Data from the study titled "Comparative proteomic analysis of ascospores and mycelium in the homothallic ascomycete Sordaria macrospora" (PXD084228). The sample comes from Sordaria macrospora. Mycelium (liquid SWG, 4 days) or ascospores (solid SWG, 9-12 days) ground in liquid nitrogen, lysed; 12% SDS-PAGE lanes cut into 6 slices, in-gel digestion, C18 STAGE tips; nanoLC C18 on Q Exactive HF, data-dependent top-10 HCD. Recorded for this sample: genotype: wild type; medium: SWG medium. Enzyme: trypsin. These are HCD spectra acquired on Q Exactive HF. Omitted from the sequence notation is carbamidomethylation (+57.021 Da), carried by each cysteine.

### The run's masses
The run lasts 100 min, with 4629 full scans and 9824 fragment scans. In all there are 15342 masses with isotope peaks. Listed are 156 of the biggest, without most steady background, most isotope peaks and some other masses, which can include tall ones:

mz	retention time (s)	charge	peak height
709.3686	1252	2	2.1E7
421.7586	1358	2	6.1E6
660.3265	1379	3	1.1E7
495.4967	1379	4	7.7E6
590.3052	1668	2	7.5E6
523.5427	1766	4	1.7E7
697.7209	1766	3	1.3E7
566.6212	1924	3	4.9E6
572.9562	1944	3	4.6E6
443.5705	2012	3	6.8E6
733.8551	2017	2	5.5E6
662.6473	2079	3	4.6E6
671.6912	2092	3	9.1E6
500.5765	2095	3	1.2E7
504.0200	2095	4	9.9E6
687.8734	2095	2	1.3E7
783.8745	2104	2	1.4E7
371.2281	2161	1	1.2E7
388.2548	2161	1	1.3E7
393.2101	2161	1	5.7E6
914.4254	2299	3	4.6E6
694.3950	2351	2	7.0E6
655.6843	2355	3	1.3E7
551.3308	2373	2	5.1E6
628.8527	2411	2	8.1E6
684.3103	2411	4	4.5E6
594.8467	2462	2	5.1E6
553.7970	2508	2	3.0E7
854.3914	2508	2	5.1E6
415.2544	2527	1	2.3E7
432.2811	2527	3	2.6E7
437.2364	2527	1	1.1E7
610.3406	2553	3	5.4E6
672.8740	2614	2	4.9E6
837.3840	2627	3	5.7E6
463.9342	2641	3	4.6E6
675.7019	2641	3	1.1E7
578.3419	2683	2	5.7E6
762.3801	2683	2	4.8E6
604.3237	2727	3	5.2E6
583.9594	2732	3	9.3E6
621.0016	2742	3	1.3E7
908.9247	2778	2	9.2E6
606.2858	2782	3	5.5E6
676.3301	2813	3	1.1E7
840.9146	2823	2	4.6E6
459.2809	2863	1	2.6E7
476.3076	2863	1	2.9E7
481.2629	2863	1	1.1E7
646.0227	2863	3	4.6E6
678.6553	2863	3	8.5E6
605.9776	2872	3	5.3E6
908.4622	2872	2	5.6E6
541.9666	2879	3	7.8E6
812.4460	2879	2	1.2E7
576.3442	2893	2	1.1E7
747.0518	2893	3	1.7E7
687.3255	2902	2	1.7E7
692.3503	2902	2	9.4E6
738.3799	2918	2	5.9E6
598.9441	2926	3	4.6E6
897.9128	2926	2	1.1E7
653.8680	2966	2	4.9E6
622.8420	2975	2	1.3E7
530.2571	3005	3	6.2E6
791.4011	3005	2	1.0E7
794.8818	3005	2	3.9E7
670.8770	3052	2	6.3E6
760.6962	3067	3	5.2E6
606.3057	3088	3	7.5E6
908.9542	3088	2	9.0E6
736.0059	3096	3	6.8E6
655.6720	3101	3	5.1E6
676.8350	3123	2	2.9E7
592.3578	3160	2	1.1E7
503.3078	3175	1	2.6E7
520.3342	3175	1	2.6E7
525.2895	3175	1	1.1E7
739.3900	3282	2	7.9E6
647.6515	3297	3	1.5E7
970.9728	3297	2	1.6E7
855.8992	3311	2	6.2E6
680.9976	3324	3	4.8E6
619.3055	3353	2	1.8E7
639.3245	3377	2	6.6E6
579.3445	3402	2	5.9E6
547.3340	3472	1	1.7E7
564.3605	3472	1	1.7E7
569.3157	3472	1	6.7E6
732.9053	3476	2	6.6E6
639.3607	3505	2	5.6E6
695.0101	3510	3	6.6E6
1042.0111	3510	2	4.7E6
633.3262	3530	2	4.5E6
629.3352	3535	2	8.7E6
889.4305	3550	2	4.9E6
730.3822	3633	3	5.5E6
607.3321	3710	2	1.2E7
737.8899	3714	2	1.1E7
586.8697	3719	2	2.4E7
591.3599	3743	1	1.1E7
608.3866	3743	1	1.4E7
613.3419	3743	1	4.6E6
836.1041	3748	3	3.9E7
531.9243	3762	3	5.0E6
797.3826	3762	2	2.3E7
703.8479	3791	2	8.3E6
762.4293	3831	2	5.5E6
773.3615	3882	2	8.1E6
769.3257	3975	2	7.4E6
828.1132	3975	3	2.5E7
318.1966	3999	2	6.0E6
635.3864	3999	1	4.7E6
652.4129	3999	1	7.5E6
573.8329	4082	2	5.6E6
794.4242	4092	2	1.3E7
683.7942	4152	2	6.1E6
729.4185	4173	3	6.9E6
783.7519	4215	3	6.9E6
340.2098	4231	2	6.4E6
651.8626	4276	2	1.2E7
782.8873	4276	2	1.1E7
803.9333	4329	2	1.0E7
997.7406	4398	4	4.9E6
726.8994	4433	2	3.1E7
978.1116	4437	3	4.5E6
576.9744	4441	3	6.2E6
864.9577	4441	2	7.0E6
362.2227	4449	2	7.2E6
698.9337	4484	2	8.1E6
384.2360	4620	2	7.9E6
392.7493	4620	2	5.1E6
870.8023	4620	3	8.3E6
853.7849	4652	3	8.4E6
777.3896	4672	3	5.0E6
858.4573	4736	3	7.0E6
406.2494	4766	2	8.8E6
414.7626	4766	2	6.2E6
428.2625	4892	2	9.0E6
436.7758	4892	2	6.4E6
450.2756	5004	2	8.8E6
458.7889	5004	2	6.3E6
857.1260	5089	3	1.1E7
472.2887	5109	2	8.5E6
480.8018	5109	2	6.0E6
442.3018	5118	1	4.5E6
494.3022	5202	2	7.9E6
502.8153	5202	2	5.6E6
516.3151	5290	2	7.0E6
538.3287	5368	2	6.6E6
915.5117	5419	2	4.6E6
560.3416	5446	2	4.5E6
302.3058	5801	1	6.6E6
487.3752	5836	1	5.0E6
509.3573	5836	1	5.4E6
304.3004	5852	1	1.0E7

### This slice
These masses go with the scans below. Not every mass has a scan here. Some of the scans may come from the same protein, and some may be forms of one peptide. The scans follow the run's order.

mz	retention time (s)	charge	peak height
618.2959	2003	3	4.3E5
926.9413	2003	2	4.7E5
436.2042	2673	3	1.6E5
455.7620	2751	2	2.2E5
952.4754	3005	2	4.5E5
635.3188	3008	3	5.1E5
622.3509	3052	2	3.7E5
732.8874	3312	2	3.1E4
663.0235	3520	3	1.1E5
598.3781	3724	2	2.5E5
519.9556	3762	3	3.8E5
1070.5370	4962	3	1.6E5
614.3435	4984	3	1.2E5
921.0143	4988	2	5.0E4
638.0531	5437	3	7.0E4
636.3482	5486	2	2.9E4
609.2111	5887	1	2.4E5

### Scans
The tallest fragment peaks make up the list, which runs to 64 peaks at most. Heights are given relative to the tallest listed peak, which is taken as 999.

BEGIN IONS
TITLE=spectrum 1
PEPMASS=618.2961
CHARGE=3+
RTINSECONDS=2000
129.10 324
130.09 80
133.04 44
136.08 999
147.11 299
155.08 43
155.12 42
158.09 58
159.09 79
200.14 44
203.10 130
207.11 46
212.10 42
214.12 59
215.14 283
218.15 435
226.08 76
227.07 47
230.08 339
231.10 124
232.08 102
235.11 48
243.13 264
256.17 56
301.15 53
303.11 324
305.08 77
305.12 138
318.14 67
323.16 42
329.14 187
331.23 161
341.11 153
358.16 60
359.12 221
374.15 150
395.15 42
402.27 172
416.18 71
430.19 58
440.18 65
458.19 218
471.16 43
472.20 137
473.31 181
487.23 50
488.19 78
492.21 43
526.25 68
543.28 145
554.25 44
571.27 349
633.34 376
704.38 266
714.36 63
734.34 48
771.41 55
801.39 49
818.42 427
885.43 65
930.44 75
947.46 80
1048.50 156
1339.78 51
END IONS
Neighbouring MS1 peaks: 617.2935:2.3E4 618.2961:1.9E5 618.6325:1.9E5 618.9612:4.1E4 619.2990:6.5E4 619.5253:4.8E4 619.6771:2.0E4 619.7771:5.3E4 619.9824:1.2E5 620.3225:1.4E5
Fragment annotation:
147.11,y1
218.15,y2
331.23,y3
402.27,y4
473.31,y5
633.34,y6
704.38,y7
818.42,y8
947.46,y9
1048.50,y10
243.13,b2
358.16,b3
472.20,b4
571.27,b5
734.34,b6
129.10,y1-H2O
130.09,y1-NH3
200.14,y2-H2O
801.39,y8-NH3
930.44,y9-NH3
554.25,b5-NH3
215.14,a2
543.28,a5
203.10,TE-CO internal
207.11,YA-CO internal
214.12,NV internal
230.08,DN internal
231.10,TE internal
232.08,AC internal
235.11,YA internal
256.17,AAI internal
303.11,ACA internal
329.14,DNV internal
341.11,EDN-H2O internal
359.12,EDN internal
374.15,ACAA internal
458.19,EDNV internal
492.21,DNVY internal
133.04,imm. C(cam)
136.08,imm. Y
Call: IEDNVYATENACAAIAK (confidence 99%)
From: Importin N-terminal domain-containing protein (SMACR_03526, A0A8S9A677)

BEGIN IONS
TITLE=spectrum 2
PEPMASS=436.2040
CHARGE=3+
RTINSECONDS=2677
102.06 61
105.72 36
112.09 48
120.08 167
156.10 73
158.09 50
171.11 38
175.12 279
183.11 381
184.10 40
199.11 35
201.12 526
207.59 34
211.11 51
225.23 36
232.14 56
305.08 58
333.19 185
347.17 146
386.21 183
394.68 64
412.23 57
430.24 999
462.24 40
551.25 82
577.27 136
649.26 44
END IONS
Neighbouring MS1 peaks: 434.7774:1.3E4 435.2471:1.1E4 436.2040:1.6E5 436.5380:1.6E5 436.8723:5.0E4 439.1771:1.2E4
Fragment annotation:
175.12,y1
232.14,y2
333.19,y3
430.24,y4
158.09,y1-NH3
412.23,y4-H2O
171.11,PT-CO internal
199.11,PT internal
102.06,imm. E
112.09,imm. R-NH3
Call: MGDDAKEQPTGR isolated at M+2 (confidence 80%)
From: Uncharacterized protein (SMACR_01923, A0A8S8ZCA2), if the peptide is right

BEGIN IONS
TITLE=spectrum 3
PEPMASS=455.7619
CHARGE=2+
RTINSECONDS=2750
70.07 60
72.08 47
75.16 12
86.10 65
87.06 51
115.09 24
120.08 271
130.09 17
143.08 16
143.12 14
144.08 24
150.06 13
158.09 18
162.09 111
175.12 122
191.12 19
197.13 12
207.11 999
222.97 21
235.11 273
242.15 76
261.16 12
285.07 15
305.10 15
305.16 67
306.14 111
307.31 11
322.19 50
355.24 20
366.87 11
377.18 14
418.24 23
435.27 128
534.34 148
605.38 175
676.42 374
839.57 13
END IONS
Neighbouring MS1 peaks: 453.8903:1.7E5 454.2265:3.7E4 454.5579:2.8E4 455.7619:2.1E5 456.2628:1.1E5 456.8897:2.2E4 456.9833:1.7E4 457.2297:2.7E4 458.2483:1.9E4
Fragment annotation:
175.12,y1
322.19,y2
435.27,y3
534.34,y4
605.38,y5
676.42,y6
235.11,b2
306.14,b3
377.18,b4
158.09,y1-NH3
305.16,y2-NH3
418.24,y3-NH3
207.11,a2
115.09,AA-CO internal
143.08,AA internal
242.15,AAV internal
261.16,IF internal
355.24,AAVI internal
72.08,imm. V
86.10,imm. L/I
120.08,imm. F
Call: SFAAVIFR (confidence 99%)
From: Importin N-terminal domain-containing protein (SMACR_03526, A0A8S9A677)

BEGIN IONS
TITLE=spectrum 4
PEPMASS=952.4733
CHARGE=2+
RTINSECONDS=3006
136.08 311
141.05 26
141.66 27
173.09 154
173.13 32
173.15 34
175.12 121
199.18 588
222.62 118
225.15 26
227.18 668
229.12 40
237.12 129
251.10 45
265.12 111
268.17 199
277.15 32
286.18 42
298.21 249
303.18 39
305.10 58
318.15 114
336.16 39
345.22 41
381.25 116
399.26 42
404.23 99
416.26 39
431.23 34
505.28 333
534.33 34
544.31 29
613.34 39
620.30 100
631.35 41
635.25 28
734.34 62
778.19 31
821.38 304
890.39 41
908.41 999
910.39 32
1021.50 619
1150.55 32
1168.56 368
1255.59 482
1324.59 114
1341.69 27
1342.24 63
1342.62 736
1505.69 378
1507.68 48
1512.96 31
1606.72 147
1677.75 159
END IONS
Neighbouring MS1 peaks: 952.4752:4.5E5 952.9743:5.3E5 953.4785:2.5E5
Fragment annotation:
175.12,y1
303.18,y2
404.23,y3
505.28,y4
620.30,y5
734.34,y6
821.38,y7
908.41,y8
1021.50,y9
1168.56,y10
1255.59,y11
1342.62,y12
1505.69,y13
1606.72,y14
1677.75,y15
227.18,b2
298.21,b3
399.26,b4
890.39,y8-H2O
1150.55,y10-H2O
1324.59,y12-H2O
381.25,b4-H2O
544.31,b5-H2O
631.35,b6-H2O
199.18,a2
173.09,AT internal
237.12,TY-CO internal
251.10,YS internal
265.12,TY internal
268.17,LAT-H2O internal
286.18,LAT internal
318.15,ATY-H2O internal
336.16,ATY internal
136.08,imm. Y
Call: LLATYSSFLSSNDTTQR (confidence 99%)
From: Importin N-terminal domain-containing protein (SMACR_03526, A0A8S9A677)

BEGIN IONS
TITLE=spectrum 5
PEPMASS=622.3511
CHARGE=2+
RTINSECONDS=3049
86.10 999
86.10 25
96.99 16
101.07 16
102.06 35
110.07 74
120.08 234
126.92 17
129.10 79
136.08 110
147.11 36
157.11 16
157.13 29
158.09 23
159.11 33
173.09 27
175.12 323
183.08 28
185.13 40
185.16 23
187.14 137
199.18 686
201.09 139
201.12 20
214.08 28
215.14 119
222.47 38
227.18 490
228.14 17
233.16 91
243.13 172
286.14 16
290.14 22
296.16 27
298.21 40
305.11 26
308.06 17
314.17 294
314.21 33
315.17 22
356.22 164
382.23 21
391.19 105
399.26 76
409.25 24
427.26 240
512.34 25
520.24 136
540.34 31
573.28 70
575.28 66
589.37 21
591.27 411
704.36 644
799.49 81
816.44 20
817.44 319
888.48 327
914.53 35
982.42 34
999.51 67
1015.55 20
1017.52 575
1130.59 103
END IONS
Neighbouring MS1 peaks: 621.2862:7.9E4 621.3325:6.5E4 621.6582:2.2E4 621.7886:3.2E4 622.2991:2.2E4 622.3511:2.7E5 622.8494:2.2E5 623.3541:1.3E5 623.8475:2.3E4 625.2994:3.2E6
Fragment annotation:
175.12,y1
290.14,y2
391.19,y3
520.24,y4
591.27,y5
704.36,y6
817.44,y7
888.48,y8
1017.52,y9
227.18,b2
356.22,b3
427.26,b4
540.34,b5
157.11,y1-H2O
158.09,y1-NH3
999.51,y9-H2O
409.25,b4-H2O
199.18,a2
399.26,a4
512.34,a5
157.13,AI-CO internal
173.09,EA-CO internal
183.08,EA-H2O internal
185.13,AI internal
201.09,EA internal
215.14,LE-CO internal
243.13,LE internal
296.16,LEA-H2O internal
298.21,AIL internal
314.17,LEA internal
86.10,imm. L/I
102.06,imm. E
Call: ILEAILAETDR (confidence 99%)
From: Importin N-terminal domain-containing protein (SMACR_03526, A0A8S9A677)

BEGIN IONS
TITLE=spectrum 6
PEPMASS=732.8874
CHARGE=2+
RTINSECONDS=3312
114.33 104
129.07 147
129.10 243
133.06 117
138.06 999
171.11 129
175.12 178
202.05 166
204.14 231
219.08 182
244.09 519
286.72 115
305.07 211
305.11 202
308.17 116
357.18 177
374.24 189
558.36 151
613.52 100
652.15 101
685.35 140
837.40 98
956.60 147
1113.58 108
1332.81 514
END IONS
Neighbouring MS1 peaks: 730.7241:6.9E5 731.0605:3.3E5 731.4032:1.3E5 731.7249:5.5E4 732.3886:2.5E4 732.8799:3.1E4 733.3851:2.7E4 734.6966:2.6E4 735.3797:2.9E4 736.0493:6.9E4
Fragment annotation:
204.14,y2
374.24,y4
558.36,y6
956.60,y10
219.08,b2
129.10,y1-H2O
Call: AM[+15.9949]ECATLIALAVGK isolated at M+1 (confidence 90%)
From: Importin N-terminal domain-containing protein (SMACR_03526, A0A8S9A677)

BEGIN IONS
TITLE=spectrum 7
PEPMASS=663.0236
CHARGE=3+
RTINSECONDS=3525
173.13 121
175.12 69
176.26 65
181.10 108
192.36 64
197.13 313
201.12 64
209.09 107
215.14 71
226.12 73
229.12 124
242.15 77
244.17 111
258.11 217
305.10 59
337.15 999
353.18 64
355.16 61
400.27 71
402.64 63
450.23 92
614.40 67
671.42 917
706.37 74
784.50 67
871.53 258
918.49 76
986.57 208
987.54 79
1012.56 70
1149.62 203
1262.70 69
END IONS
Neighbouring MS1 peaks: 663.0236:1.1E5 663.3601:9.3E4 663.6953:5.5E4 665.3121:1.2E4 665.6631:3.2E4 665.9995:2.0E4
Fragment annotation:
244.17,y2
400.27,y3
614.40,y5
671.42,y6
784.50,y7
871.53,y8
986.57,y9
1149.62,y10
1262.70,y11
355.16,b3
209.09,b2-H2O
337.15,b3-H2O
450.23,b4-H2O
173.13,SI-CO internal
197.13,TL-H2O internal
201.12,SI internal
215.14,TL internal
226.12,PQ internal
242.15,QI internal
258.11,QE internal
Call: EPQIQELYDSIGTLRPK (confidence 99%)
From: Vacuolar protein sorting-associated protein 27 (SMACR_06189, A0A8S8ZTN2)

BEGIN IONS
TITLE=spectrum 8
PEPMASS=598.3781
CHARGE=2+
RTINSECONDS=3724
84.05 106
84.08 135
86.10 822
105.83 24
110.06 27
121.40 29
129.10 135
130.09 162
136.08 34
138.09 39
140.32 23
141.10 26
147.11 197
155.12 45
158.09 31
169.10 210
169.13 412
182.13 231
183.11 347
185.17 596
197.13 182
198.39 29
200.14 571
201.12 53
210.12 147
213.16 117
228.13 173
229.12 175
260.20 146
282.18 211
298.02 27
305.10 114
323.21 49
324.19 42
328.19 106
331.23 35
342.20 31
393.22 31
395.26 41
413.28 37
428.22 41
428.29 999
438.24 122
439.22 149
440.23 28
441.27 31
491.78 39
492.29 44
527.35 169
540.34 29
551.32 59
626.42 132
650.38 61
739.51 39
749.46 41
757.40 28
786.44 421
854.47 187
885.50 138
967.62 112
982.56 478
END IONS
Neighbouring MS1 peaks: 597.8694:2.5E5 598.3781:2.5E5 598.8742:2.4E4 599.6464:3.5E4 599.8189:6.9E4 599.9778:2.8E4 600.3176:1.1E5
Fragment annotation:
147.11,y1
260.20,y2
331.23,y3
428.29,y4
527.35,y5
626.42,y6
739.51,y7
967.62,y9
228.13,b2
129.10,y1-H2O
130.09,y1-NH3
210.12,b2-H2O
323.21,b3-H2O
324.19,b3-NH3
438.24,b4-H2O
439.22,b4-NH3
551.32,b5-H2O
650.38,b6-H2O
749.46,b7-H2O
200.14,a2
141.10,PA-CO internal
169.10,PA internal
169.13,VP-CO internal
185.17,VL-CO internal
197.13,VP internal
201.12,LD-CO internal
213.16,VL internal
229.12,LD internal
282.18,PAL internal
328.19,VLD internal
342.20,LDL internal
441.27,VLDL internal
84.05,imm. Q-NH3
84.08,imm. K-NH3
86.10,imm. L/I
Call: QVLDLVVPALK isolated at M+1 (confidence 99%)
From: Importin N-terminal domain-containing protein (SMACR_03526, A0A8S9A677)

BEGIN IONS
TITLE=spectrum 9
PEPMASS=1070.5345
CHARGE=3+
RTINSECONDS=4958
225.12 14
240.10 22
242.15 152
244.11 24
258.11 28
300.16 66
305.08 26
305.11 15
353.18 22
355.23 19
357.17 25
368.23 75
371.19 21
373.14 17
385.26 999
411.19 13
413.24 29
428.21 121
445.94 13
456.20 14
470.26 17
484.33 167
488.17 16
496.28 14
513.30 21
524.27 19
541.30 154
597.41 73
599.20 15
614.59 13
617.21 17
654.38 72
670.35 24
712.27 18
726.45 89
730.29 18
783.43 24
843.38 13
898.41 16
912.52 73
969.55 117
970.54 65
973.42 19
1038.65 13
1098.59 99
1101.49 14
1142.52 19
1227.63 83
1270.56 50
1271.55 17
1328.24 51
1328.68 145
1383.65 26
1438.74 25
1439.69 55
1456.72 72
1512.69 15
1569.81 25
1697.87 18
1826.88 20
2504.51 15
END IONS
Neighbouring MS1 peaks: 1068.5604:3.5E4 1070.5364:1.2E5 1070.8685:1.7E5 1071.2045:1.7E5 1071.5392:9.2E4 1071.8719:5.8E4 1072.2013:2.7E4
Fragment annotation:
385.26,y3
484.33,y4
597.41,y5
726.45,y6
912.52,y7
969.55,y8
1098.59,y9
1227.63,y10
1328.68,y11
1456.72,y12
1569.81,y13
1697.87,y14
300.16,b3
428.21,b4
541.30,b5
654.38,b6
783.43,b7
1142.52,b10
1270.56,b11
1383.65,b12
1512.69,b13
368.23,y3-NH3
1438.74,y12-H2O
1439.69,y12-NH3
411.19,b4-NH3
524.27,b5-NH3
513.30,a5
240.10,EQ-H2O internal
242.15,IQ internal
244.11,GW internal
258.11,EQ internal
353.18,EQI-H2O internal
355.23,IQL internal
357.17,DIQ internal
371.19,EQI internal
470.26,DIQL internal
Call: ADIQLLEDDEQIEQLQTEEGWELVPLR (confidence 99%)
From: Importin N-terminal domain-containing protein (SMACR_03526, A0A8S9A677)

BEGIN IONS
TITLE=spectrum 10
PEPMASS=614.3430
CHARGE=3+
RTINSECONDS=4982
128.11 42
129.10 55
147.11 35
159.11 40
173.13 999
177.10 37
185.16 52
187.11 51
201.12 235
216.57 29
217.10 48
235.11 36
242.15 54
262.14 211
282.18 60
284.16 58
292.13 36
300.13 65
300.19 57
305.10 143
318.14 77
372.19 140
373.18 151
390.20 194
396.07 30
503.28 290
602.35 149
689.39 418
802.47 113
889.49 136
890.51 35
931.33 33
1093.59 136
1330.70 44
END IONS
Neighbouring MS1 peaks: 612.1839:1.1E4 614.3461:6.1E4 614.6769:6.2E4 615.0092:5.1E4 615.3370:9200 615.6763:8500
Fragment annotation:
147.11,y1
262.14,y2
390.20,y3
503.28,y4
602.35,y5
689.39,y6
802.47,y7
889.49,y8
1093.59,y10
201.12,b2
129.10,y1-H2O
372.19,y3-H2O
373.18,y3-NH3
173.13,a2
159.11,SV-CO internal
187.11,SV internal
217.10,FS-H2O internal
235.11,FS internal
242.15,IQ internal
282.18,ISV-H2O internal
292.13,GFS internal
300.19,ISV internal
Call: TVFSTLVGFSISVIQDK (confidence 99%)
From: Importin N-terminal domain-containing protein (SMACR_03526, A0A8S9A677)

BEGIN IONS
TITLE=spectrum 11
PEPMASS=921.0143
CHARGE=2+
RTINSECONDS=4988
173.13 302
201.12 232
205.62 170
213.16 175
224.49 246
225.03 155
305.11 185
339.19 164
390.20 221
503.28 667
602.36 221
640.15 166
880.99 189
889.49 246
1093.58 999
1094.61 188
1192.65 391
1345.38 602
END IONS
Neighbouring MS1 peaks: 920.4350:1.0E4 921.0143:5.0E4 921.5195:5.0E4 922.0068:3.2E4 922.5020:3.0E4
Same neutral mass as scan 10, in a different charge state and at about the same time. Recurring here: that scan's b2, y3, y4, y5, y8 and y10.
Fragment annotation:
390.20,y3
503.28,y4
602.36,y5
889.49,y8
1093.58,y10
1192.65,y11
201.12,b2
173.13,a2
213.16,LV internal
Call: TVFSTLVGFSISVIQDK (confidence 90%)
From: Importin N-terminal domain-containing protein (SMACR_03526, A0A8S9A677)

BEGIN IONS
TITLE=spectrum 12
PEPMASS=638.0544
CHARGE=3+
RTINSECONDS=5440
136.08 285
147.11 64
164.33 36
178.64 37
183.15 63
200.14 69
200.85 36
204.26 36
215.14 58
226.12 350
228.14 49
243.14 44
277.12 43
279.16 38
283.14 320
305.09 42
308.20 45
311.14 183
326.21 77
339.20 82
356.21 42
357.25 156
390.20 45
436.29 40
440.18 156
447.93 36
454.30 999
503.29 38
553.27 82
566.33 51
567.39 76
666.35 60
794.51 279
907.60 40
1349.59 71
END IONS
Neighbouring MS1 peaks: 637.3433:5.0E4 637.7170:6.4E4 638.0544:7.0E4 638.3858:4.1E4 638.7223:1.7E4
Fragment annotation:
147.11,y1
357.25,y3
454.30,y4
567.39,y5
794.51,y7
907.60,y8
311.14,b2
440.18,b3
553.27,b4
666.35,b5
436.29,y4-H2O
283.14,a2
215.14,EL-CO internal
226.12,PQ internal
243.14,EL internal
277.12,FE internal
308.20,LPP internal
339.20,LPQ internal
503.29,FELL internal
566.33,PQLLN internal
136.08,imm. Y
Call: YFELLPQLLNILPPIK isolated at M+1 (confidence 99%)
From: Importin N-terminal domain-containing protein (SMACR_03526, A0A8S9A677)

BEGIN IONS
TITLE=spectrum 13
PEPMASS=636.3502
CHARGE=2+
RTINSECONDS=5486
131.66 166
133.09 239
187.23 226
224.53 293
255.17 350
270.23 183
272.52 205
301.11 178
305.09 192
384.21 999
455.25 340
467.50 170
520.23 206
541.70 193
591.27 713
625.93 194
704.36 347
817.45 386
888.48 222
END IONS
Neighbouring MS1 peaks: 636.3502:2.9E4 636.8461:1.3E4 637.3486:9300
Against scan 5, the neutral mass is about 28.00 Da heavier. Recurring here: scan 5's y4, y5, y6, y7 and y8. Shifted by that mass: scan 5's b2 to 255.17, b3 to 384.21, b4 to 455.25.
Fragment annotation:
520.23,y4
591.27,y5
704.36,y6
817.45,y7
888.48,y8
255.17,b2
384.21,b3
455.25,b4
Call: [+27.9949]-ILEAILAETDR (confidence 90%)
From: Importin N-terminal domain-containing protein (SMACR_03526, A0A8S9A677)

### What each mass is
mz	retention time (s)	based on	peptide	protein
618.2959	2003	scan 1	IEDNVYATENACAAIAK	Importin N-terminal domain-containing protein (A0A8S9A677)
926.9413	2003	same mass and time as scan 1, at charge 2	IEDNVYATENACAAIAK	Importin N-terminal domain-containing protein (A0A8S9A677)
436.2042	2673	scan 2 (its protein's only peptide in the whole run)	MGDDAKEQPTGR isolated at M+2 (uncertain)	Uncharacterized protein (A0A8S8ZCA2), if the peptide is right (rests on one peptide)
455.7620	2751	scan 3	SFAAVIFR	Importin N-terminal domain-containing protein (A0A8S9A677)
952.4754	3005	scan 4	LLATYSSFLSSNDTTQR	Importin N-terminal domain-containing protein (A0A8S9A677)
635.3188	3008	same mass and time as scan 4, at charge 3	LLATYSSFLSSNDTTQR	Importin N-terminal domain-containing protein (A0A8S9A677)
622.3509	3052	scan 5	ILEAILAETDR	Importin N-terminal domain-containing protein (A0A8S9A677)
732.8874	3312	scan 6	AM[+15.9949]ECATLIALAVGK isolated at M+1	Importin N-terminal domain-containing protein (A0A8S9A677)
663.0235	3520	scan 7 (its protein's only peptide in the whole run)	EPQIQELYDSIGTLRPK	Vacuolar protein sorting-associated protein 27 (A0A8S8ZTN2) (rests on one peptide)
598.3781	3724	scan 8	QVLDLVVPALK isolated at M+1	Importin N-terminal domain-containing protein (A0A8S9A677)
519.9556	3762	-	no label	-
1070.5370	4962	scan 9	ADIQLLEDDEQIEQLQTEEGWELVPLR	Importin N-terminal domain-containing protein (A0A8S9A677)
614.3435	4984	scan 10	TVFSTLVGFSISVIQDK	Importin N-terminal domain-containing protein (A0A8S9A677)
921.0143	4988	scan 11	TVFSTLVGFSISVIQDK	Importin N-terminal domain-containing protein (A0A8S9A677)
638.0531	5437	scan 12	YFELLPQLLNILPPIK isolated at M+1	Importin N-terminal domain-containing protein (A0A8S9A677)
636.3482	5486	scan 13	[+27.9949]-ILEAILAETDR	Importin N-terminal domain-containing protein (A0A8S9A677)
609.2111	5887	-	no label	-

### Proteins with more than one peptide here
- Scans 1, 3, 4, 5, 6, 8, 9, 10, 11, 12 and 13: 9 peptides of Importin N-terminal domain-containing protein (SMACR_03526, A0A8S9A677). These scans cover residues 64-71, 106-116, 219-234, 262-278, 412-422, 561-574, 640-666, 869-885 and 966-982 of its 1096 residues.